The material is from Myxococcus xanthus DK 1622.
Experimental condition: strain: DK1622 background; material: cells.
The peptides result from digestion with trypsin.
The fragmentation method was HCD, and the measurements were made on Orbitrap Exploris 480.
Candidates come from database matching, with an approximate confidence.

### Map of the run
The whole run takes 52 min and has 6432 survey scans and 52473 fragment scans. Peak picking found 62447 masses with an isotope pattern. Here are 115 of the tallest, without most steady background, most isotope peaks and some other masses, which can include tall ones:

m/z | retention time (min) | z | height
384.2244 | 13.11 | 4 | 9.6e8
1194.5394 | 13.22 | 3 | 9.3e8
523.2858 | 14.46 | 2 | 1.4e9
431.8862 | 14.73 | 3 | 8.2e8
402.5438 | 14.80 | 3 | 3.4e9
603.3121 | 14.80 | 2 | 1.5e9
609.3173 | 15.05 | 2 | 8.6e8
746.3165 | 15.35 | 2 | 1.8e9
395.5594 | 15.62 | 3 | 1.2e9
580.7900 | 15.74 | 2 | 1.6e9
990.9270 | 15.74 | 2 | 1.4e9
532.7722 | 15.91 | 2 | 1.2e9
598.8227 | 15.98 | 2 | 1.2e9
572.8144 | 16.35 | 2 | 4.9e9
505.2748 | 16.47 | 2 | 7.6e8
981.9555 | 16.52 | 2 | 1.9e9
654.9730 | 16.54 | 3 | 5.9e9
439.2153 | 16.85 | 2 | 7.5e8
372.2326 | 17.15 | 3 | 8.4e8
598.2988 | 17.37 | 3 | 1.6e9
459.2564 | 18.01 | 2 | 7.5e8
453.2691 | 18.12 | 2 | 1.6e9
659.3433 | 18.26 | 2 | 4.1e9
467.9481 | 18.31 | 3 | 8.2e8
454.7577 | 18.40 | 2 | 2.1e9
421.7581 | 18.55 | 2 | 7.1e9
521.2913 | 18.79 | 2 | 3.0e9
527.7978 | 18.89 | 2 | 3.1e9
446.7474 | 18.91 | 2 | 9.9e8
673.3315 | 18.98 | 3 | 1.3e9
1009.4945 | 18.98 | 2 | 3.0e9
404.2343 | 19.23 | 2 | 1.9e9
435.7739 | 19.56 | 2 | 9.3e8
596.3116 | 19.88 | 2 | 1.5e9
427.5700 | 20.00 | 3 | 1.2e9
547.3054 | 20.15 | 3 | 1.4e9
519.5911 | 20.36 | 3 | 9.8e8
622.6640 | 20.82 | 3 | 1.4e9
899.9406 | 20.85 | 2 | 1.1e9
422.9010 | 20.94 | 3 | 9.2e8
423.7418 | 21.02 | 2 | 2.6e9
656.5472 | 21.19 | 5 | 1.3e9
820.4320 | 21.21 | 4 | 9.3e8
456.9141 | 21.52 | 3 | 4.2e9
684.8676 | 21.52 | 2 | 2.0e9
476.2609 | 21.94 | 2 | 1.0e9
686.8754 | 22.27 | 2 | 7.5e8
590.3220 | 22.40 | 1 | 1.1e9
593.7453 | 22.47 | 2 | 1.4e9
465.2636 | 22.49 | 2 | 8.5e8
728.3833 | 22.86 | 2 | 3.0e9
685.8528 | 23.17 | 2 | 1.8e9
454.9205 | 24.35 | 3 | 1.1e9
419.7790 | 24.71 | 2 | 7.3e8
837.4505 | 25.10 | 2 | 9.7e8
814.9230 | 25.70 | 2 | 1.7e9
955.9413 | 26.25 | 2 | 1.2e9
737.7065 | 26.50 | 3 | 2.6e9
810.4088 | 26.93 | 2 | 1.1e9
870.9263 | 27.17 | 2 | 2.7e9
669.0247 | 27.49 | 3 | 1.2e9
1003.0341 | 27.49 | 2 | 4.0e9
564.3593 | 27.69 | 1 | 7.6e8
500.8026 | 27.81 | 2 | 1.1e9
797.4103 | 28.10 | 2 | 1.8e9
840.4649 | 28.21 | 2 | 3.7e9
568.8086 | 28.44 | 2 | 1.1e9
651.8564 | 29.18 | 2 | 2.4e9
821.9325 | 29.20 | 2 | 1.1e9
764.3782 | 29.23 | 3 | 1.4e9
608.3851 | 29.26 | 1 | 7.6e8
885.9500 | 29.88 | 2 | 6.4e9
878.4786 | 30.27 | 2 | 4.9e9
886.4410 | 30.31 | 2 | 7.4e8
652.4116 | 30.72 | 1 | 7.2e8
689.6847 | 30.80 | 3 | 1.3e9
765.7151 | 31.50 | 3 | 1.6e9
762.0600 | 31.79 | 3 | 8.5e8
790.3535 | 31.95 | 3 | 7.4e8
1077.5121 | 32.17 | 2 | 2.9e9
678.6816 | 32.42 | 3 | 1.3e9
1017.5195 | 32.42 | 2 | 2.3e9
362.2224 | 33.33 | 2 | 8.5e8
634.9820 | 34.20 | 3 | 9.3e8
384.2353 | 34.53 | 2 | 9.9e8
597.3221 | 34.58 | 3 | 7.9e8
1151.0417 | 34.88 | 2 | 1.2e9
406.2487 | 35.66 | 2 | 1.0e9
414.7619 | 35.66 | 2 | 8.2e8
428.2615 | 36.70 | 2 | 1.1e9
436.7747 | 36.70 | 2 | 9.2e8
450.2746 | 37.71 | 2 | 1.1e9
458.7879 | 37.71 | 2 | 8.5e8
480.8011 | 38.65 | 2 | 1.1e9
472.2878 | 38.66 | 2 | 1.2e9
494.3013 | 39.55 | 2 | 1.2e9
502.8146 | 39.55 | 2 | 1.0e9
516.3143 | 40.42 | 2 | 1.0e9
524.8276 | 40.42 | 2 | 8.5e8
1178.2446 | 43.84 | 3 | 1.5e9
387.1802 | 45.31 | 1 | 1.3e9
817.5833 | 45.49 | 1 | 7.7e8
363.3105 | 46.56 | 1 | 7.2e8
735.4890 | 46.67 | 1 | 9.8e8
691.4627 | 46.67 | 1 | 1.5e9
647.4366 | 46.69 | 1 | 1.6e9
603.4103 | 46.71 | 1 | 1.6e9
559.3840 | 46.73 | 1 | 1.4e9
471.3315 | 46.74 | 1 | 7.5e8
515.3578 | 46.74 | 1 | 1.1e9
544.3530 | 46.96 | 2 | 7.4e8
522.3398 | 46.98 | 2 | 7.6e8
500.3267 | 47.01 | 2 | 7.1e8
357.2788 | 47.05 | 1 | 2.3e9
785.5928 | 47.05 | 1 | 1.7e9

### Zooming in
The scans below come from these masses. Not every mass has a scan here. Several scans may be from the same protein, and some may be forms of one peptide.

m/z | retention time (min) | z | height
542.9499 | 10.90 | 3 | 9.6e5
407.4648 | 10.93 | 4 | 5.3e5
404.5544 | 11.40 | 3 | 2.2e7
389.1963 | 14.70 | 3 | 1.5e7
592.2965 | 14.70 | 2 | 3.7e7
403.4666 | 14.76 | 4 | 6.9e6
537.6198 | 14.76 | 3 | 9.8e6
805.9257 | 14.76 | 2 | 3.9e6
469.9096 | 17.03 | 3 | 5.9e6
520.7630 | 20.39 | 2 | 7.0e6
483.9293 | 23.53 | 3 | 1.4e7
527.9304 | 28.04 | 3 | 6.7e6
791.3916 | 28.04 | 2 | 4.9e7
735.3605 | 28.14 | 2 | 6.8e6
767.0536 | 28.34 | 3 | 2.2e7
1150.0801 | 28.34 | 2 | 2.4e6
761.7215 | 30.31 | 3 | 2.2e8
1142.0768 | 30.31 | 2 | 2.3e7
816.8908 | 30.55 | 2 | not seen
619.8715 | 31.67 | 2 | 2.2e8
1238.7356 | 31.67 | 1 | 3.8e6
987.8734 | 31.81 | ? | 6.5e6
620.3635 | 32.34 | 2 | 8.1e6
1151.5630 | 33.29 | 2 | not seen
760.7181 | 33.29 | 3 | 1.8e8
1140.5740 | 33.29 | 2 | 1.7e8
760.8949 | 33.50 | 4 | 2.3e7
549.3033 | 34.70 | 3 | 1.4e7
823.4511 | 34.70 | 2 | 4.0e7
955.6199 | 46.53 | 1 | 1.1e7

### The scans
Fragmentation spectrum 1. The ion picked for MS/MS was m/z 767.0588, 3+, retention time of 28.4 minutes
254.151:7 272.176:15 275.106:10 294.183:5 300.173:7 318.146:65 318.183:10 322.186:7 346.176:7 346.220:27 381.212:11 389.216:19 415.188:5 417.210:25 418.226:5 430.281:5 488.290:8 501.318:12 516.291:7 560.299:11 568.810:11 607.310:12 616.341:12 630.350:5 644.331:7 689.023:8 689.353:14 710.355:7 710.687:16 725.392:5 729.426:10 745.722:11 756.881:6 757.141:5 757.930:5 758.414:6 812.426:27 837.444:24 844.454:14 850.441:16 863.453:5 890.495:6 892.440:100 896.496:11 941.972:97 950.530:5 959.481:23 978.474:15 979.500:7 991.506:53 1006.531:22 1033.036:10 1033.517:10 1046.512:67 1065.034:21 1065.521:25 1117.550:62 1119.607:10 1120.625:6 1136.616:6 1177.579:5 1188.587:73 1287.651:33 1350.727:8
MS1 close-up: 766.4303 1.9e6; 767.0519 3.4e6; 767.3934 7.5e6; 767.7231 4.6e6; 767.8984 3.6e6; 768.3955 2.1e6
Matches: {"AVM[Oxidation]VVC[Carbamidomethyl]SSVETFRPLPESFK": "highly likely"}
From: Myo-inositol-1-phosphate synthase (MXAN_0452, Q1DF51)
Fragment matches: 892.440 is y15++; 941.972 is y16++; 318.146 is b3; 991.506 is y17++; 812.426 is y14++; 417.210 is b4; 1065.034 is y18++; 710.687 is y18+++ isotope; 607.310 is y5; 381.212 is y3; 745.722 is p-CH4SO+++; 488.290 is a5; 1350.727 is y11; 710.355 is y18+++; 516.291 is b5; 254.151 is b3-CH4SO; 1120.625 is y9; 294.183 is y2; 725.392 is y12++

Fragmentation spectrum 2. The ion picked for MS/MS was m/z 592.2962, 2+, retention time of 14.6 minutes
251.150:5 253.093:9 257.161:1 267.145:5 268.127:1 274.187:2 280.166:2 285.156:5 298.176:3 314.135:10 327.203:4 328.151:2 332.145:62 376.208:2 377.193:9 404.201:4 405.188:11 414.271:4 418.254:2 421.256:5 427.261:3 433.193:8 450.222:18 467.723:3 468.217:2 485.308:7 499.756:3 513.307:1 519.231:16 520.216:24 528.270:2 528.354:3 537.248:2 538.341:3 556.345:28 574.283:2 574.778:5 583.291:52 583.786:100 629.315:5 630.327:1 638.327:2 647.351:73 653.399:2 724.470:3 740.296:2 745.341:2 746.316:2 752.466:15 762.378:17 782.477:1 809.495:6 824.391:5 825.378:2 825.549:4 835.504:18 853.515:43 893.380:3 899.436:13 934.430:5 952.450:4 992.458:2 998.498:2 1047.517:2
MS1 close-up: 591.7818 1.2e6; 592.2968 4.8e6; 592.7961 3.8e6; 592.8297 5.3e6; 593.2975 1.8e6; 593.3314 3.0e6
Matches: {"QGVHDPEFVR": "almost certain"}
From: Myo-inositol-1-phosphate synthase (MXAN_0452, Q1DF51)
Fragment matches: 583.786 is p-NH3++; 647.351 is y5; 583.291 is p-H2O++; 520.216 is b5-NH3; 450.222 is y7++; 762.378 is y6; 519.231 is b5-H2O; 899.436 is y7; 405.188 is b4-NH3; 253.093 is int. HD; 285.156 is b3; 421.256 is y3; 267.145 is b3-H2O; 404.201 is b4-H2O; 499.756 is y8++; 893.380 is b8-NH3; 528.270 is y9++; 746.316 is b7-NH3; 274.187 is y2; 998.498 is y8; 630.327 is y5-NH3; 268.127 is b3-NH3; 257.161 is a3

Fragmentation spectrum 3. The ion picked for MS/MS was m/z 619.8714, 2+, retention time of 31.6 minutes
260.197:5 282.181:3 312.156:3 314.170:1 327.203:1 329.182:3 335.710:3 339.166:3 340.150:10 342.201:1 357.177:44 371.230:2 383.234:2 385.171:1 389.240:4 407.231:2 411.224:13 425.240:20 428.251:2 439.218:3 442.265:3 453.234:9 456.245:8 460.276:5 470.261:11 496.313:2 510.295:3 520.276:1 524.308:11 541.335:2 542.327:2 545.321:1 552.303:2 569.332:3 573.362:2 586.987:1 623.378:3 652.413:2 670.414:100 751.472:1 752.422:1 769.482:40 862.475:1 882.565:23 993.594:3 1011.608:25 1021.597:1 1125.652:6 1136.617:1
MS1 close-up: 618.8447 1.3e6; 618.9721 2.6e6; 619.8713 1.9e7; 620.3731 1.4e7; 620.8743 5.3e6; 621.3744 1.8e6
Matches: {"LNELVPLAELK": "almost certain"}
From: Myo-inositol-1-phosphate synthase (MXAN_0452, Q1DF51)
Fragment matches: 670.414 is y6; 357.177 is b3; 769.482 is y7; 1011.608 is y9; 882.565 is y8; 411.224 is int. PLAE; 470.261 is b4; 524.308 is int. PLAEL; 340.150 is b3-NH3; 453.234 is b4-NH3; 456.245 is int. NELV; 1125.652 is y10; 460.276 is y4; 260.197 is y2; 389.240 is y3; 335.710 is y6++; 282.181 is int. PLA; 329.182 is a3; 442.265 is y4-H2O; 339.166 is b3-H2O; 569.332 is b5; 993.594 is y9-H2O; 573.362 is y5; 541.335 is a5; 371.230 is y3-H2O; 552.303 is b5-NH3; 342.201 is int. ELV; 314.170 is int. LAE; 751.472 is y7-H2O

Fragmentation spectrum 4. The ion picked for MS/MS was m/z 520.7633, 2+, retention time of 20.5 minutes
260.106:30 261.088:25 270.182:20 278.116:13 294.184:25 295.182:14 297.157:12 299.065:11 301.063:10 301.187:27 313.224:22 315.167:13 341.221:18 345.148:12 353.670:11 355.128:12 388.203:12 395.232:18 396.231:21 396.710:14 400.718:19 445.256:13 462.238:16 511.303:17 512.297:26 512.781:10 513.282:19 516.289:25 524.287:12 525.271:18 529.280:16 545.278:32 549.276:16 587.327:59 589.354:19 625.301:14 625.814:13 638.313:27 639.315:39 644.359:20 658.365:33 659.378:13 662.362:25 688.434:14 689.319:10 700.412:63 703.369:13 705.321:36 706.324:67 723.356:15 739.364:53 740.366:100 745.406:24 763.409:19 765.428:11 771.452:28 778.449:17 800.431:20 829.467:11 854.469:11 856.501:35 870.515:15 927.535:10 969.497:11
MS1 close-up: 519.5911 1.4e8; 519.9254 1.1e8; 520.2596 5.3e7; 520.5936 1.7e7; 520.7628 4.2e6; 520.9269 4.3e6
Matches: {"GHPIGSLTQM": "more likely than not"}
From: Myo-inositol-1-phosphate synthase (MXAN_0452, Q1DF51), if the peptide is right
Fragment matches: 260.106 is y2-H2O; 662.362 is b7; 261.088 is y2-NH3; 763.409 is b8; 462.238 is b5; 549.276 is b6; 278.116 is y2

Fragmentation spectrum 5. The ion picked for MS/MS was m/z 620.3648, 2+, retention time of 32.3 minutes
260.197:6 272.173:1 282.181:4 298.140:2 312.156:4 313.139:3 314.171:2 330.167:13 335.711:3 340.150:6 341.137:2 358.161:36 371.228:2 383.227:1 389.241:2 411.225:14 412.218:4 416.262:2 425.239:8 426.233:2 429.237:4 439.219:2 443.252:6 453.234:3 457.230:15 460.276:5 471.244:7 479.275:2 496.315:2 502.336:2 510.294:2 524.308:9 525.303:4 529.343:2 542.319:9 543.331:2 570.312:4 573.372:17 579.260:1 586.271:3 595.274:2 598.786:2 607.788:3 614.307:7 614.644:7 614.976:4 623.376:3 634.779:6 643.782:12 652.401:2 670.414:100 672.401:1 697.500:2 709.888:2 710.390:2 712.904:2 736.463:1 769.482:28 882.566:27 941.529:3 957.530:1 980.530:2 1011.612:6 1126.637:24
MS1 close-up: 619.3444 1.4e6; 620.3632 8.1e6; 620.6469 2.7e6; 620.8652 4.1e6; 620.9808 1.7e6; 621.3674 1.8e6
Against scan 3, this peptide measures about 0.99 Da heavier. Shared peaks include that scan's y2, y3, y4, y6, y6++, y7, y8 and y9. Shifted by that mass: scan 3's b3 to 358.161, b4 to 471.244, b5 to 570.312, y10 to 1126.637.
Matches: {"LN[Deamidated]ELVPLAELK": "almost certain"}
From: Myo-inositol-1-phosphate synthase (MXAN_0452, Q1DF51)
Fragment matches: 670.414 is y6; 358.161 is b3; 769.482 is y7; 882.566 is y8; 1126.637 is y10; 457.230 is int. N[Deamidated]ELV; 411.225 is int. PLAE; 330.167 is a3; 542.319 is a5; 524.308 is int. PLAEL; 471.244 is b4; 443.252 is y4-NH3; 1011.612 is y9; 340.150 is b3-H2O; 260.197 is y2; 460.276 is y4; 570.312 is b5; 282.181 is int. PLA; 453.234 is b4-H2O; 335.711 is y6++; 389.241 is y3; 314.171 is int. LAE; 980.530 is b9; 652.401 is y6-H2O; 371.228 is y3-H2O; 341.137 is b3-NH3

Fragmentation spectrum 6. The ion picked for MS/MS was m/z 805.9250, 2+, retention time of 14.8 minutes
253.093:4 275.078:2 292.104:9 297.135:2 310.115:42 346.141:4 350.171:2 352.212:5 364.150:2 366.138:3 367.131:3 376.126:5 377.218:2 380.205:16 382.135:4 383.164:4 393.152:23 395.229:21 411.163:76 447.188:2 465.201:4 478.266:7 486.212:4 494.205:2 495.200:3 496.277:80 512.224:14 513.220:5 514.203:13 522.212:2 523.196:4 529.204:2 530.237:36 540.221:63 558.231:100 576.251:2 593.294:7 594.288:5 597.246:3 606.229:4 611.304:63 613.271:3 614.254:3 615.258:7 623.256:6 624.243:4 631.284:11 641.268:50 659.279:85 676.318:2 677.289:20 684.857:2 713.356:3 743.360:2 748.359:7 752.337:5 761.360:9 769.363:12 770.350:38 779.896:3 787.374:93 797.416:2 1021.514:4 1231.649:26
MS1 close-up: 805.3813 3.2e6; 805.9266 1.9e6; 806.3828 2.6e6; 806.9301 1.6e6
Matches: {"GKGHPIGSLTQMGTAR": "highly likely"}
From: Myo-inositol-1-phosphate synthase (MXAN_0452, Q1DF51)
Fragment matches: 1231.649 is y12; 380.205 is b4; 352.212 is a4; 1021.514 is y10; 797.416 is p-NH3++; 684.857 is y13++

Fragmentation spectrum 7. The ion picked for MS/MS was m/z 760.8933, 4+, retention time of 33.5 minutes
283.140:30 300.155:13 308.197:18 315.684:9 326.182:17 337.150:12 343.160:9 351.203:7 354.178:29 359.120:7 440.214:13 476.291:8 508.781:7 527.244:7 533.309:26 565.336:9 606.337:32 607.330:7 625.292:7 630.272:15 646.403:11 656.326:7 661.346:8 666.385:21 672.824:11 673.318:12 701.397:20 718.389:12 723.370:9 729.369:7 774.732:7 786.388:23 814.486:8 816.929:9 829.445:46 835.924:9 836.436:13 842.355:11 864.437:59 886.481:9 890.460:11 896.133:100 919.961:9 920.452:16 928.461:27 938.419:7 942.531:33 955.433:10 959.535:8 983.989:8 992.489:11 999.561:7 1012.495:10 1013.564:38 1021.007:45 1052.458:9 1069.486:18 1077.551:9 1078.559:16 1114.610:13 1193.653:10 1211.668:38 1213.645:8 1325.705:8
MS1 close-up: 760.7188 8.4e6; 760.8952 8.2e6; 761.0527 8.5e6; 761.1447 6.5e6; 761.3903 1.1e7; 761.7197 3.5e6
Matches: {"TLAAFEKALDENSPDINPTALYTYAAIK": "highly likely"}
From: Myo-inositol-1-phosphate synthase (MXAN_0452, Q1DF51)
Fragment matches: 829.445 is y7; 1211.668 is y11; 1013.564 is y9; 942.531 is y8; 606.337 is y11++; 666.385 is y6; 440.214 is int. PDIN; 1114.610 is y10; 300.155 is int. ALD; 1193.653 is y11-H2O; 565.336 is y5; 816.929 is y15-H2O++; 343.160 is int. DIN; 1325.705 is y12; 359.120 is int. DEN

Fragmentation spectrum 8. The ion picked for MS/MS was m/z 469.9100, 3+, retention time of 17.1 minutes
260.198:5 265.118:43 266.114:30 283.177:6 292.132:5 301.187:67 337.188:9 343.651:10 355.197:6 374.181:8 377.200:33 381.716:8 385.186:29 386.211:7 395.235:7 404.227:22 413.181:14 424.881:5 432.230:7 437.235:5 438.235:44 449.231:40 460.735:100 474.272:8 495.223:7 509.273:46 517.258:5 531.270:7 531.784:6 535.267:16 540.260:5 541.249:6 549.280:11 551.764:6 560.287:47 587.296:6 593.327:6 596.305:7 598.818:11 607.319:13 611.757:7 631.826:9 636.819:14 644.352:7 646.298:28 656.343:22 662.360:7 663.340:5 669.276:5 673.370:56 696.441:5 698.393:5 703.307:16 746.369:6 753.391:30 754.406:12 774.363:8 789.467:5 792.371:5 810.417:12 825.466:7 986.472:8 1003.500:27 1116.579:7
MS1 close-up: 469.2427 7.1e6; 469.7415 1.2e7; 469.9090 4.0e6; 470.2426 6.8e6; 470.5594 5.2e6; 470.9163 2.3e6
Matches: {"GHPIGSLT[Dehydrated]QMGTAR": "highly likely"}
From: Myo-inositol-1-phosphate synthase (MXAN_0452, Q1DF51)
Fragment matches: 646.298 is y6-NH3; 1003.500 is y10; 404.227 is y4; 535.267 is y5; 607.319 is y12++; 598.818 is y12-NH3++; 549.280 is b6; 986.472 is b10-H2O; 531.270 is b11++; 1116.579 is y11; 386.211 is y4-H2O; 662.360 is b7; 644.352 is b7-H2O; 746.369 is y7; 437.235 is b9++; 517.258 is y5-H2O

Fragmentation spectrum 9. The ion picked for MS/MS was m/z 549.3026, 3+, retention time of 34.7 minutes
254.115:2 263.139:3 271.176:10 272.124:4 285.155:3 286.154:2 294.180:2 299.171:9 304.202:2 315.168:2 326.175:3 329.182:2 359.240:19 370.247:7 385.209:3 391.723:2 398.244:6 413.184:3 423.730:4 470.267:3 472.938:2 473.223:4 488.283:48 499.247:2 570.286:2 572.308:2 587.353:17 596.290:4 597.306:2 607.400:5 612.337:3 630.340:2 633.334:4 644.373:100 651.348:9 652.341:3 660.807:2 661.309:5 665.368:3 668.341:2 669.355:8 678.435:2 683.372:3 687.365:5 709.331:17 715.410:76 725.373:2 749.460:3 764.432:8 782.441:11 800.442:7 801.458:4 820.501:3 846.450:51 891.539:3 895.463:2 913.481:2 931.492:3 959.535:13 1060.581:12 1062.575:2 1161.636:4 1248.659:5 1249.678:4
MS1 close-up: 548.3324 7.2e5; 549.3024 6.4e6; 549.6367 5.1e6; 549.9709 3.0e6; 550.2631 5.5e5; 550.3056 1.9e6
Matches: {"GLGAVSTTLMAGVELAR": "almost certain"}
From: Myo-inositol-1-phosphate synthase (MXAN_0452, Q1DF51)
Fragment matches: 644.373 is y6; 715.410 is y7; 846.450 is y8; 488.283 is y4; 359.240 is y3; 587.353 is y5; 959.535 is y9; 1060.581 is y10; 782.441 is b9-H2O; 271.176 is a4; 299.171 is b4; 669.355 is b8-H2O; 370.247 is a5; 398.244 is b5; 1248.659 is y12; 687.365 is b8; 1161.636 is y11; 423.730 is y8++; 470.267 is y4-H2O; 665.368 is y13-H2O++; 931.492 is b10; 913.481 is b10-H2O; 294.180 is y5++; 315.168 is int. GAVS; 572.308 is y11-H2O++

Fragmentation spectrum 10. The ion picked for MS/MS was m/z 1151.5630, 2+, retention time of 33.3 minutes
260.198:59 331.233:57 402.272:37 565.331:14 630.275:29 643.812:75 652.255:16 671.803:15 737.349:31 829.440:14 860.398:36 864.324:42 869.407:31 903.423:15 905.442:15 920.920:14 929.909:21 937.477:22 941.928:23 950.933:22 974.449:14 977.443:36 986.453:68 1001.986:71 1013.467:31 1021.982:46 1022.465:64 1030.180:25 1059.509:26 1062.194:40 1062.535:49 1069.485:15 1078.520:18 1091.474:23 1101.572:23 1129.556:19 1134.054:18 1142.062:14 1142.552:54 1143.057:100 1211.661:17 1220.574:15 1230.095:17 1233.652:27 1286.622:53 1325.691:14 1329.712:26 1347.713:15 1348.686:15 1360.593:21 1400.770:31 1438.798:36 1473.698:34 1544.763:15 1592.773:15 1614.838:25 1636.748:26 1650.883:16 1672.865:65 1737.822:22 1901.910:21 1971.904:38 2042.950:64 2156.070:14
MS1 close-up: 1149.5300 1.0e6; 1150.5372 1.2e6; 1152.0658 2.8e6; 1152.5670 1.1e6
Relative to scan 7, the neutral mass is about 738.43 Da lighter. The peaks in common include that scan's y5, y7, y11 and y12.
Matches: {"ALDENSPDINPTALYTYAAIK plus a sodium ion in place of a proton (+21.982 Da), site not determined": "highly likely"}
From: Myo-inositol-1-phosphate synthase (MXAN_0452, Q1DF51)
Fragment matches: 1143.057 is p-NH3++; 1001.986 is y18++; 1672.865 is y15; 2042.950 is b19; 260.198 is y2; 331.233 is y3; 1142.552 is p-H2O++; 864.324 is b8; 1971.904 is b18; 402.272 is y4; 1438.798 is y13; 1473.698 is b14; 630.275 is b6; 1059.509 is y19++; 1636.748 is b15; 1091.474 is b10; 1737.822 is b16; 937.477 is y17++; 1360.593 is b13; 1211.661 is y11; 565.331 is y5; 829.440 is y7; 1325.691 is y12

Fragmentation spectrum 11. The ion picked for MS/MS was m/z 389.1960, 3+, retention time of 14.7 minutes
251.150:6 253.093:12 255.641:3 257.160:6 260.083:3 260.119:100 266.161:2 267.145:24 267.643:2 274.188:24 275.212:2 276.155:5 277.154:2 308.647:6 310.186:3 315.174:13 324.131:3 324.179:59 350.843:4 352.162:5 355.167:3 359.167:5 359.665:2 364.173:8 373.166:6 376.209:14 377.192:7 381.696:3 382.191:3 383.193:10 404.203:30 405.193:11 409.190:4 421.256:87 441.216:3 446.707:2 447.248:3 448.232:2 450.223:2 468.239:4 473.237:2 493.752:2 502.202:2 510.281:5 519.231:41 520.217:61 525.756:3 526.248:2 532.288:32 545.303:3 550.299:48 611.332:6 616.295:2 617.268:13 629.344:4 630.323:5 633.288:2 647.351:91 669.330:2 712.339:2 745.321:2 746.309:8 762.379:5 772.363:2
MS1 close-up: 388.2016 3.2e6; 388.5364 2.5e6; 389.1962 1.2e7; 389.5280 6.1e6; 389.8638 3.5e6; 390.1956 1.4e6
Matches: not identified

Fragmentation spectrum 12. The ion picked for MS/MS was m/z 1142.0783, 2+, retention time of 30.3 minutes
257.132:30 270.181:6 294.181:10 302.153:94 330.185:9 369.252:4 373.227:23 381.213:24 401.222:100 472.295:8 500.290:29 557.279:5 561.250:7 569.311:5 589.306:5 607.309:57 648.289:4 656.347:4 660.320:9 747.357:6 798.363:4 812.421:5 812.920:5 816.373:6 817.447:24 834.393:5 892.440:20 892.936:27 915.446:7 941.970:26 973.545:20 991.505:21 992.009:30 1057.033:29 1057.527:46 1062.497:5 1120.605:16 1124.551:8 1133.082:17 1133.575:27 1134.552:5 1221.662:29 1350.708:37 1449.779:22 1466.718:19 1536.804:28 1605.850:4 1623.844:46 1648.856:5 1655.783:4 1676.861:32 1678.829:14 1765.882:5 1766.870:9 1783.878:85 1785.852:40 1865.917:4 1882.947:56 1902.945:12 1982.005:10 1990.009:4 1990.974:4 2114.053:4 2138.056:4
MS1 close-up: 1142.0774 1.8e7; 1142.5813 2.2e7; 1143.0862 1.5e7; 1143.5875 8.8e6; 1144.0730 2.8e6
Relative to scan 1, the neutral mass is about 16.01 Da lighter. Shared peaks include that scan's y3, y5, y9, y11, y14++, y15++, y16++ and y17++. Shifted by that mass, divided by the ion's charge: that scan's b5 to 500.290, y18++ to 1057.033.
Matches: {"AVMVVC[Carbamidomethyl]SSVETFRPLPESFK": "almost certain"}
From: Myo-inositol-1-phosphate synthase (MXAN_0452, Q1DF51)
Fragment matches: 401.222 is b4; 302.153 is b3; 1783.878 is y15; 607.309 is y5; 1882.947 is y16; 1623.844 is y14; 1057.527 is y18++ isotope; 1350.708 is y11; 1676.861 is b15; 992.009 is y17++ isotope; 1221.662 is y10; 500.290 is b5; 1057.033 is y18++; 1536.804 is y13; 1133.575 is p-NH3++; 892.936 is y15++ isotope; 941.970 is y16++; 381.213 is y3; 817.447 is y7; 373.227 is a4; 1449.779 is y12; 991.505 is y17++; 892.440 is y15++; 973.545 is y8; 1466.718 is b13; 1133.082 is p-H2O++; 1120.605 is y9; 1902.945 is b17; 294.181 is y2; 1982.005 is y17; 660.320 is b6; 330.185 is int. VMV; 472.295 is a5; 915.446 is b9-H2O; 816.373 is b8-H2O; 747.357 is b7; 1648.856 is a15; 812.920 is y14++ isotope; 1062.497 is b10; 834.393 is b8; 589.306 is y5-H2O; 812.421 is y14++; 1865.917 is y16-NH3

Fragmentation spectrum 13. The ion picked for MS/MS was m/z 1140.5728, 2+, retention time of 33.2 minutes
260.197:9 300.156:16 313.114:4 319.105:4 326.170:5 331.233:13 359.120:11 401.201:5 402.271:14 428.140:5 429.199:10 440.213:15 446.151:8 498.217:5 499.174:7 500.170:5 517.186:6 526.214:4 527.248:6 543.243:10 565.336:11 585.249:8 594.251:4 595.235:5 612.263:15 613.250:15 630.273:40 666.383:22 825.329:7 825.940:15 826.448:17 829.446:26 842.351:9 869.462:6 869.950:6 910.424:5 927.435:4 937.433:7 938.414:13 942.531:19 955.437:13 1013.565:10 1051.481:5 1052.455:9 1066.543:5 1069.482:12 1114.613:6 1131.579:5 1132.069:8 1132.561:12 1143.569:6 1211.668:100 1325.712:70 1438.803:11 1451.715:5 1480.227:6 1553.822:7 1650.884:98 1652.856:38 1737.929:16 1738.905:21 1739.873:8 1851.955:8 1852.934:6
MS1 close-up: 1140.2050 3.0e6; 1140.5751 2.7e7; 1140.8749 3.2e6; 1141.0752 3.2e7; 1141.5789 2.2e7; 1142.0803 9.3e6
Relative to scan 10, the neutral mass is about 21.98 Da lighter. Recurring here: scan 10's y2, y3, y4, y5, y7, y11, y12 and y13. Shifted by that mass: scan 10's b8 to 842.351, b10 to 1069.482, b14 to 1451.715, y15 to 1650.884.
Matches: {"ALDENSPDINPTALYTYAAIK": "almost certain"}
From: Myo-inositol-1-phosphate synthase (MXAN_0452, Q1DF51)
Fragment matches: 1211.668 is y11; 1650.884 is y15; 1325.712 is y12; 630.273 is b6; 829.446 is y7; 666.383 is y6; 942.531 is y8; 826.448 is y15++ isotope; 300.156 is b3; 613.250 is b6-NH3; 825.940 is y15++; 612.263 is b6-H2O; 440.213 is int. PDIN; 402.271 is y4; 955.437 is b9; 331.233 is y3; 938.414 is b9-NH3; 1069.482 is b10; 359.120 is int. DEN; 1438.803 is y13; 565.336 is y5; 543.243 is b5; 429.199 is b4; 1013.565 is y9; 1052.455 is b10-NH3; 842.351 is b8; 260.197 is y2; 1851.955 is y17; 446.151 is int. DENS; 1132.069 is p-NH3++; 937.433 is b9-H2O; 1553.822 is y14; 825.329 is b8-NH3; 1114.613 is y10; 869.462 is y16++; 326.170 is int. PDI; 1131.579 is p-H2O++; 401.201 is a4; 1451.715 is b14; 526.214 is b5-NH3

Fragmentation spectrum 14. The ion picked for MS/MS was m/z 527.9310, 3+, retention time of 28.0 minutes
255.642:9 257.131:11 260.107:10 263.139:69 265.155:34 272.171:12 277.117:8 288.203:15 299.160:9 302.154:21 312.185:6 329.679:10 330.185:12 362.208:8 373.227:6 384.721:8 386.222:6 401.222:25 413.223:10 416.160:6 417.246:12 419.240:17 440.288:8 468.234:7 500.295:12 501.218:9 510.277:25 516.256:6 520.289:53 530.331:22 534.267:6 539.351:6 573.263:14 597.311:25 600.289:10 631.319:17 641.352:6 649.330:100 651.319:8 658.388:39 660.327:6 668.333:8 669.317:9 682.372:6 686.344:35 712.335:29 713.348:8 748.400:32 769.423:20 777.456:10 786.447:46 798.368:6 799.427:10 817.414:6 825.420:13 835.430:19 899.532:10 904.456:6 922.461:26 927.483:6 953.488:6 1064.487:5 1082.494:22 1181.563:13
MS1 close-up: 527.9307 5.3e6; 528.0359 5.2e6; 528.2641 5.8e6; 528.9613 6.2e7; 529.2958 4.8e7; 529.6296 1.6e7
Relative to scan 12, the neutral mass is about 701.37 Da lighter. Recurring here: that scan's b3, b4, b5 and b6. Moved by the same mass: scan 12's y8 to 272.171 (y2 here), y9 to 419.240 (y3 here), y10 to 520.289 (y4 here), y11 to 649.330 (y5 here), y12 to 748.400 (y6 here).
Matches: {"AVMVVC[Carbamidomethyl]SSVETFRP": "almost certain"}
From: Myo-inositol-1-phosphate synthase (MXAN_0452, Q1DF51)
Fragment matches: 649.330 is y5; 520.289 is y4; 748.400 is y6; 922.461 is y8; 401.222 is b4; 1082.494 is y9; 302.154 is b3; 835.430 is y7; 419.240 is y3; 631.319 is y5-H2O; 1181.563 is y10; 272.171 is y2; 330.185 is int. VMV; 500.295 is b5; 534.267 is int. ETFR; 660.327 is b6; 904.456 is y8-H2O; 817.414 is y7-H2O; 373.227 is a4; 1064.487 is y9-H2O

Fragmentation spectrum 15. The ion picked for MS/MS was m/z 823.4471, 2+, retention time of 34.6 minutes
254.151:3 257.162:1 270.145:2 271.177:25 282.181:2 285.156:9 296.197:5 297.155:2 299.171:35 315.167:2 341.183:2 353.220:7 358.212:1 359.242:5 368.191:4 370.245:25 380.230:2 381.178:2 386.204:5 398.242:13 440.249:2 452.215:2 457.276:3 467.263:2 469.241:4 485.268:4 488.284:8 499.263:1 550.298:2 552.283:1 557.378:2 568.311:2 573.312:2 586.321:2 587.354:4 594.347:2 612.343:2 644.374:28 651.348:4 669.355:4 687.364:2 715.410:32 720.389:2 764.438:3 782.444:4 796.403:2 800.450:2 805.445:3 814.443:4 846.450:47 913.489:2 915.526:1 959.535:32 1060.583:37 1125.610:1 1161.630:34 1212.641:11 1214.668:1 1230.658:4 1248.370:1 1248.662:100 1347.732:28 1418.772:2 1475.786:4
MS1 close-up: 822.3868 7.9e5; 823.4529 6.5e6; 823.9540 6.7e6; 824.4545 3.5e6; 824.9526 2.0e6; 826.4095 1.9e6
Same neutral mass as scan 9, at another charge and at about the same time. Recurring here: that scan's y5, y6, y7, y8, y9, y10, y11 and y12.
Matches: {"GLGAVSTTLMAGVELAR": "almost certain"}
From: Myo-inositol-1-phosphate synthase (MXAN_0452, Q1DF51)
Fragment matches: 1248.662 is y12; 846.450 is y8; 1060.583 is y10; 299.171 is b4; 1161.630 is y11; 959.535 is y9; 715.410 is y7; 1347.732 is y13; 644.374 is y6; 370.245 is a5; 271.177 is a4; 398.242 is b5; 488.284 is y4; 359.242 is y3; 814.443 is p-H2O++; 1475.786 is y15; 587.354 is y5; 1230.658 is y12-H2O; 485.268 is b6; 782.444 is b9-H2O; 669.355 is b8-H2O; 457.276 is a6; 568.311 is b7-H2O; 800.450 is b9; 687.364 is b8; 467.263 is b6-H2O; 586.321 is b7; 380.230 is b5-H2O; 315.167 is int. GAVS; 1418.772 is y14; 913.489 is b10-H2O

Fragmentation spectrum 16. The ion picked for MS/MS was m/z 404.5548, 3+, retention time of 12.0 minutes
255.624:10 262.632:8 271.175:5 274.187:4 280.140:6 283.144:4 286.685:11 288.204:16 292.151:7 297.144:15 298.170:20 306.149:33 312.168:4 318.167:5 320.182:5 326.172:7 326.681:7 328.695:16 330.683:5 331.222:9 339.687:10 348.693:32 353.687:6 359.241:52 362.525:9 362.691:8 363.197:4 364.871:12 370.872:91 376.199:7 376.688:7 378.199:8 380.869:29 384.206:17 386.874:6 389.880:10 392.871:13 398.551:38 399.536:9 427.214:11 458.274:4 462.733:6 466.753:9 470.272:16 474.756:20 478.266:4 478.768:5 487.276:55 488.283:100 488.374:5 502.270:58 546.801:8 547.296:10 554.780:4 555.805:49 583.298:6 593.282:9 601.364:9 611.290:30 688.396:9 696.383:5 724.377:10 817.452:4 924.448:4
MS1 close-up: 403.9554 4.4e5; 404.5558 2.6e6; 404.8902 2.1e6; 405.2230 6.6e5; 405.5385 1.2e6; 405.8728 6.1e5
Matches: {"THRESIEALR": "almost certain"}
From: Myo-inositol-1-phosphate synthase (MXAN_0452, Q1DF51)
Fragment matches: 488.283 is y4; 370.872 is y9+++; 487.276 is y8++; 359.241 is y3; 555.805 is y9++; 398.551 is p-H2O+++; 306.149 is b5++; 611.290 is b5; 470.272 is y4-H2O; 288.204 is y2; 297.144 is b5-H2O++; 427.214 is b7++; 724.377 is b6; 547.296 is y9-NH3++; 688.396 is y6; 601.364 is y5; 593.282 is b5-H2O; 262.632 is b4++; 362.691 is b6++; 546.801 is y9-H2O++; 583.298 is a5; 462.733 is b8++; 353.687 is b6-H2O++; 271.175 is y2-NH3; 478.768 is y8-NH3++; 696.383 is a6; 478.266 is y8-H2O++; 817.452 is y7; 924.448 is b8

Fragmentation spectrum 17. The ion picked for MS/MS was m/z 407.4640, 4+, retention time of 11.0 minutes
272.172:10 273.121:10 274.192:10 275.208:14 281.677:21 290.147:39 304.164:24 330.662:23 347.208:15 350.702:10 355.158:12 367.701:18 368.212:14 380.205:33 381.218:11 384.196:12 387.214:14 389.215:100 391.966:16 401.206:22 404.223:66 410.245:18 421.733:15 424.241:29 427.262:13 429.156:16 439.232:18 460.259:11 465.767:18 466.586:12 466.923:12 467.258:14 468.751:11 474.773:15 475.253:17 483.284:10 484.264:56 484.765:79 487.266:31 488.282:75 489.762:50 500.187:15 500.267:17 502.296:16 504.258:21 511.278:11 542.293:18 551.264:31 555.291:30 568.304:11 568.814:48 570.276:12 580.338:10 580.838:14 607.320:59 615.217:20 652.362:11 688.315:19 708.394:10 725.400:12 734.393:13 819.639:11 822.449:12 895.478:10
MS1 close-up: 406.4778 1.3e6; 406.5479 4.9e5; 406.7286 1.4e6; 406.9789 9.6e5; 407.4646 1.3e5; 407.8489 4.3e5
Matches: {"GKGHPIGSLTQM[Oxidation]GTAR": "highly likely"}
From: Myo-inositol-1-phosphate synthase (MXAN_0452, Q1DF51)
Fragment matches: 404.223 is y4; 380.205 is b4; 551.264 is y5; 487.266 is y5-CH4SO; 424.241 is b9++; 367.701 is b8++; 465.767 is b10-H2O++; 347.208 is y3; 474.773 is b10++; 734.393 is b8
Likely co-fragmented peptide: GHSM[Oxidation]ADPATYR (3+), giving 429.156 is b4; 439.232 is y3; 607.320 is y5; 615.217 is b6

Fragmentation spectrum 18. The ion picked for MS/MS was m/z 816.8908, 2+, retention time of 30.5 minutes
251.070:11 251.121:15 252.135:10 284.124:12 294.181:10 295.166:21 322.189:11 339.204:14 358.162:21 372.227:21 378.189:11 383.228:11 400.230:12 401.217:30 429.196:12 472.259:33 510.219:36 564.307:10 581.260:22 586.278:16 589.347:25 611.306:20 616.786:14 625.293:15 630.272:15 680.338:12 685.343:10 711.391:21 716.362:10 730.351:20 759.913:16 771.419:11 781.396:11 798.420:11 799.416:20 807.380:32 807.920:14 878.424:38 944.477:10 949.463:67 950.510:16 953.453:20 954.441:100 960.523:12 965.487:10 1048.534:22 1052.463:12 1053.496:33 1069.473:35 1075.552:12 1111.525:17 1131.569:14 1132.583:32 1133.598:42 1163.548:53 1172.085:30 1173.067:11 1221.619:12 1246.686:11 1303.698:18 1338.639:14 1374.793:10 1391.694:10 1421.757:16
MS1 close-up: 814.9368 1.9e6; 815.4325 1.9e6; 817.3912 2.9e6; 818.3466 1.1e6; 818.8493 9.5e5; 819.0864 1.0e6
Relative to scan 13, this peptide measures about 647.36 Da lighter. Recurring here: scan 13's b4, b6 and b10. Shifted by that mass: that scan's y8 to 295.166 (y2 here), y11 to 564.307 (y5 here).
Matches: {"ALDENSPDINPTALY": "about even"}
From: Myo-inositol-1-phosphate synthase (MXAN_0452, Q1DF51), if the peptide is right
Fragment matches: 1069.473 is b10; 295.166 is y2; 630.272 is b6; 1338.639 is b13; 429.196 is b4; 1052.463 is b10-NH3; 564.307 is y5

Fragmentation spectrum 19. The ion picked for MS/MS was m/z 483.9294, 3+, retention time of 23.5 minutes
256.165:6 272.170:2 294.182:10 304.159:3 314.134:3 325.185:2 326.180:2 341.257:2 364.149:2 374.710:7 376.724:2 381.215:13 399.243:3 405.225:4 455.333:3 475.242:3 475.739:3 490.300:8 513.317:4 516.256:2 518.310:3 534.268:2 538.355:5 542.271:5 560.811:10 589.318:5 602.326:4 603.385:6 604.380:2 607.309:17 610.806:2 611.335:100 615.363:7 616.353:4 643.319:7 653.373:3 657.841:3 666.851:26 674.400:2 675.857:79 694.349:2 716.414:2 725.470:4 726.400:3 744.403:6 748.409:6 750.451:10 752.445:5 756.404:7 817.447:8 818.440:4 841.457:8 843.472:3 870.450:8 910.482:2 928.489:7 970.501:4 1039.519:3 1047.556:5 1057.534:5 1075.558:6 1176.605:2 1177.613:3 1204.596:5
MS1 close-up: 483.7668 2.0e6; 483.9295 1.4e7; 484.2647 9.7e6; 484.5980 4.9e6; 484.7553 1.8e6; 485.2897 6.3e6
Against scan 12, the neutral mass is about 833.38 Da lighter. The peaks in common include that scan's y2, y3, y5 and y7. Moved by the same mass: scan 12's b15 to 843.472 (b7 here).
Matches: {"VETFRPLPESFK": "almost certain"}
From: Myo-inositol-1-phosphate synthase (MXAN_0452, Q1DF51)
Fragment matches: 611.335 is y10++; 675.857 is y11++; 666.851 is y11-H2O++; 607.309 is y5; 381.215 is y3; 294.182 is y2; 560.811 is y9++; 817.447 is y7; 602.326 is y10-H2O++; 405.225 is int. TFR; 304.159 is y5++; 843.472 is b7; 314.134 is int. PES; 534.268 is int. ETFR; 364.149 is int. ESF

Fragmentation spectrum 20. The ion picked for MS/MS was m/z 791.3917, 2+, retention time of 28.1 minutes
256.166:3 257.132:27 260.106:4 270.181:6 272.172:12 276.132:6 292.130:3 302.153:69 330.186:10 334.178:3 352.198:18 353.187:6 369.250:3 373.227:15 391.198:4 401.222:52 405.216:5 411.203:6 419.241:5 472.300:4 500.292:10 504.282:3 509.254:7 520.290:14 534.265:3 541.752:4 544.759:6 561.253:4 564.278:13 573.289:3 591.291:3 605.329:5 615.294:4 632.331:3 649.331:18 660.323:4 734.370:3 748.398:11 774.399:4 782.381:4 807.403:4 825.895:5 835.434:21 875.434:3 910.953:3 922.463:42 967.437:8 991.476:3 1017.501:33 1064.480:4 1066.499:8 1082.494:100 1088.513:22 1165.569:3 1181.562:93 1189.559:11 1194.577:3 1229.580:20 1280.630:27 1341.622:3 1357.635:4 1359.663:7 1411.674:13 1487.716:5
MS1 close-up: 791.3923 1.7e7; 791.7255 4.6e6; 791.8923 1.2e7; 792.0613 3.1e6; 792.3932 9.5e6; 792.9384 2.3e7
The same neutral mass as scan 14, in a different charge state and at about the same time. Recurring here: that scan's y3, y4, y5, y6, y7, y8, y9 and y10.
Matches: {"AVMVVC[Carbamidomethyl]SSVETFRP": "almost certain"}
From: Myo-inositol-1-phosphate synthase (MXAN_0452, Q1DF51)
Fragment matches: 1082.494 is y9; 1181.562 is y10; 302.153 is b3; 401.222 is b4; 922.463 is y8; 1280.630 is y11; 835.434 is y7; 649.331 is y5; 373.227 is a4; 520.290 is y4; 1411.674 is y12; 272.172 is y2; 748.398 is y6; 500.292 is b5; 330.186 is int. VMV; 419.241 is y3; 541.752 is y9++; 782.381 is p-H2O++; 1064.480 is y9-H2O; 260.106 is int. VC[Carbamidomethyl]; 660.323 is b6; 591.291 is y10++; 534.265 is int. ETFR; 632.331 is a6

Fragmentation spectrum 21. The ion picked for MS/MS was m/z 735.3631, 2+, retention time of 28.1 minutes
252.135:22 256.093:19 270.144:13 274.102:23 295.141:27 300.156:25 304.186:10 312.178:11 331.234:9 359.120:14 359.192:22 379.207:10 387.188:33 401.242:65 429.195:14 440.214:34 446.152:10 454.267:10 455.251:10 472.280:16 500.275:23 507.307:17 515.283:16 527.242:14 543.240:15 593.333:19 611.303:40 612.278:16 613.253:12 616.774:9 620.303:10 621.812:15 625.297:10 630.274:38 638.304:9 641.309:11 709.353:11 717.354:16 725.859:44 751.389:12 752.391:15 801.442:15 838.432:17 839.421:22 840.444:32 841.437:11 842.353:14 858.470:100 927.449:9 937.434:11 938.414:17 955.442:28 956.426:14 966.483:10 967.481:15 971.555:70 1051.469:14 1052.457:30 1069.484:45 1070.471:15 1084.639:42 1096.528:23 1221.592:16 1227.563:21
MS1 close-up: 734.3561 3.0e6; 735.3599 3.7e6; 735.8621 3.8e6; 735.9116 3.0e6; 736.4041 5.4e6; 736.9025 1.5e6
Relative to scan 13, this peptide measures about 810.42 Da lighter. Recurring here: scan 13's b3, b4, b5, b6, b8, b9 and b10. Shifted by that mass: scan 13's y10 to 304.186 (y3 here), y11 to 401.242 (y4 here), y12 to 515.283 (y5 here).
Matches: {"ALDENSPDINPTAL": "almost certain"}
From: Myo-inositol-1-phosphate synthase (MXAN_0452, Q1DF51)
Fragment matches: 401.242 is y4; 1069.484 is b10; 630.274 is b6; 440.214 is int. PDIN; 840.444 is y8; 1052.457 is b10-NH3; 955.442 is b9; 300.156 is b3; 252.135 is int. PTA-H2O; 938.414 is b9-NH3; 515.283 is y5; 543.240 is b5; 842.353 is b8; 1051.469 is b10-H2O; 429.195 is b4; 359.120 is int. DEN; 270.144 is int. PTA; 613.253 is b6-NH3; 937.434 is b9-H2O; 446.152 is int. DENS; 304.186 is y3

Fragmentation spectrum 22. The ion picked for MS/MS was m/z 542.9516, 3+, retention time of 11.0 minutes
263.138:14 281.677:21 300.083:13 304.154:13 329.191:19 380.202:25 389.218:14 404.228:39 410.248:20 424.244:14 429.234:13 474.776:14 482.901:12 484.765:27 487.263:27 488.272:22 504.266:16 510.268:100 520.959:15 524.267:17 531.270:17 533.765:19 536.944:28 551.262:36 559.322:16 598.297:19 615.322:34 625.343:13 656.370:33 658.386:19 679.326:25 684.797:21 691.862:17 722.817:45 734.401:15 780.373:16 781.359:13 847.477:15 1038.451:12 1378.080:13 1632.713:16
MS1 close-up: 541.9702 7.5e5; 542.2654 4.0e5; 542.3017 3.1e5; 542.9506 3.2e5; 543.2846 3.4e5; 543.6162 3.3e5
Same neutral mass as scan 17, in a different charge state and at about the same time. Recurring here: that scan's b4, b8, b9++, b10++, y4 and y5.
Matches: {"GKGHPIGSLTQM[Oxidation]GTAR": "highly likely"}
From: Myo-inositol-1-phosphate synthase (MXAN_0452, Q1DF51)
Fragment matches: 404.228 is y4; 551.262 is y5; 615.322 is y12-H2O++; 536.944 is p-H2O+++; 487.263 is y5-CH4SO; 380.202 is b4; 679.326 is y6; 329.191 is y3-H2O; 780.373 is y7; 734.401 is b8; 847.477 is b9; 424.244 is b9++; 474.776 is b10++

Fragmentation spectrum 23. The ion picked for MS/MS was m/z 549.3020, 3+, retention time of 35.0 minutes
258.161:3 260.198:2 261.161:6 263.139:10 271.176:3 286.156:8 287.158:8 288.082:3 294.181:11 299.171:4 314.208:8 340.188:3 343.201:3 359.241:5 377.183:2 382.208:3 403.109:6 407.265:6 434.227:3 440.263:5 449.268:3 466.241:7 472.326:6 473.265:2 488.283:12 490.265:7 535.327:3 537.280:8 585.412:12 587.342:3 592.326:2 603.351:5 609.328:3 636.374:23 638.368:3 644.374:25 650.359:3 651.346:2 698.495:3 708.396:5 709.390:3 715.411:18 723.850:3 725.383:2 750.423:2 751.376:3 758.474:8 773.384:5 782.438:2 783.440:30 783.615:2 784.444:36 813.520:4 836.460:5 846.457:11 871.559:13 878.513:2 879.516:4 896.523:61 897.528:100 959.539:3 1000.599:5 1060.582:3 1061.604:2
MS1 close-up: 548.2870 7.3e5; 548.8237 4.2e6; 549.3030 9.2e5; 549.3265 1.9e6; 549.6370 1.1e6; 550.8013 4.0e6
The same precursor as scan 9 and at about the same time. Recurring here: that scan's y3, y4, y5++, y6, y7, y8, y9 and y10.
Matches: {"GLGAVSTTLMAGVELAR": "almost certain"}
From: Myo-inositol-1-phosphate synthase (MXAN_0452, Q1DF51)
Fragment matches: 644.374 is y6; 715.411 is y7; 488.283 is y4; 846.457 is y8; 294.181 is y5++; 359.241 is y3; 299.171 is b4; 959.539 is y9; 271.176 is a4; 1060.582 is y10; 782.438 is b9-H2O

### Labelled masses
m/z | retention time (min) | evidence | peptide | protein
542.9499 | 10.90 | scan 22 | GKGHPIGSLTQM[Oxidation]GTAR | Myo-inositol-1-phosphate synthase (Q1DF51)
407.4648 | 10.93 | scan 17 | GKGHPIGSLTQM[Oxidation]GTAR | Myo-inositol-1-phosphate synthase (Q1DF51)
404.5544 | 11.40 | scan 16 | THRESIEALR | Myo-inositol-1-phosphate synthase (Q1DF51)
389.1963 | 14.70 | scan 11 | unknown | -
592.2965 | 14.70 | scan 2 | QGVHDPEFVR | Myo-inositol-1-phosphate synthase (Q1DF51)
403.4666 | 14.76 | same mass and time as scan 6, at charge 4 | GKGHPIGSLTQMGTAR | Myo-inositol-1-phosphate synthase (Q1DF51)
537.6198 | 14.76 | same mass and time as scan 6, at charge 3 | GKGHPIGSLTQMGTAR | Myo-inositol-1-phosphate synthase (Q1DF51)
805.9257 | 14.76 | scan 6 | GKGHPIGSLTQMGTAR | Myo-inositol-1-phosphate synthase (Q1DF51)
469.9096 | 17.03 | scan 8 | GHPIGSLT[Dehydrated]QMGTAR | Myo-inositol-1-phosphate synthase (Q1DF51)
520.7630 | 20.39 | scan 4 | GHPIGSLTQM (uncertain) | Myo-inositol-1-phosphate synthase (Q1DF51), if the peptide is right
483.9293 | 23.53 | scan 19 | VETFRPLPESFK | Myo-inositol-1-phosphate synthase (Q1DF51)
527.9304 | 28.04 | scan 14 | AVMVVC[Carbamidomethyl]SSVETFRP | Myo-inositol-1-phosphate synthase (Q1DF51)
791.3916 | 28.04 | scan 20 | AVMVVC[Carbamidomethyl]SSVETFRP | Myo-inositol-1-phosphate synthase (Q1DF51)
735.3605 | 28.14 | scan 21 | ALDENSPDINPTAL | Myo-inositol-1-phosphate synthase (Q1DF51)
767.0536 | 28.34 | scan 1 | AVM[Oxidation]VVC[Carbamidomethyl]SSVETFRPLPESFK | Myo-inositol-1-phosphate synthase (Q1DF51)
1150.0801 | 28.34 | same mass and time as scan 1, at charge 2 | AVM[Oxidation]VVC[Carbamidomethyl]SSVETFRPLPESFK | Myo-inositol-1-phosphate synthase (Q1DF51)
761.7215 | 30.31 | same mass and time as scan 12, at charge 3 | AVMVVC[Carbamidomethyl]SSVETFRPLPESFK | Myo-inositol-1-phosphate synthase (Q1DF51)
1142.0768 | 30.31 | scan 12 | AVMVVC[Carbamidomethyl]SSVETFRPLPESFK | Myo-inositol-1-phosphate synthase (Q1DF51)
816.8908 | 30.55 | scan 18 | ALDENSPDINPTALY (uncertain) | Myo-inositol-1-phosphate synthase (Q1DF51), if the peptide is right
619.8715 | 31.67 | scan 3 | LNELVPLAELK | Myo-inositol-1-phosphate synthase (Q1DF51)
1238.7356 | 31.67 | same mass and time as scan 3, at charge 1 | LNELVPLAELK | Myo-inositol-1-phosphate synthase (Q1DF51)
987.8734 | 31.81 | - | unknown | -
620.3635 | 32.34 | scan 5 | LN[Deamidated]ELVPLAELK | Myo-inositol-1-phosphate synthase (Q1DF51)
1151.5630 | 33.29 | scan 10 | ALDENSPDINPTALYTYAAIK + a sodium ion in place of a proton (+21.982 Da) (site open) | Myo-inositol-1-phosphate synthase (Q1DF51)
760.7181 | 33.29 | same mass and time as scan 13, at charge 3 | ALDENSPDINPTALYTYAAIK | Myo-inositol-1-phosphate synthase (Q1DF51)
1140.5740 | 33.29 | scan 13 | ALDENSPDINPTALYTYAAIK | Myo-inositol-1-phosphate synthase (Q1DF51)
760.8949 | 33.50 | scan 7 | TLAAFEKALDENSPDINPTALYTYAAIK | Myo-inositol-1-phosphate synthase (Q1DF51)
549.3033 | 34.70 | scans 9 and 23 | GLGAVSTTLMAGVELAR | Myo-inositol-1-phosphate synthase (Q1DF51)
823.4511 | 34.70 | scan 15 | GLGAVSTTLMAGVELAR | Myo-inositol-1-phosphate synthase (Q1DF51)
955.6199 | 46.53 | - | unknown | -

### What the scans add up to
- Scans 1, 2, 3, 5, 6, 7, 8, 9, 10, 12, 13, 14, 15, 16, 17, 19, 20, 21, 22 and 23: 12 peptides of Myo-inositol-1-phosphate synthase (MXAN_0452, Q1DF51). These scans cover residues 20-36, 38-53, 65-75, 118-127, 139-148 and 163-210 of its 444 residues. Scans 4 and 18 may belong here too.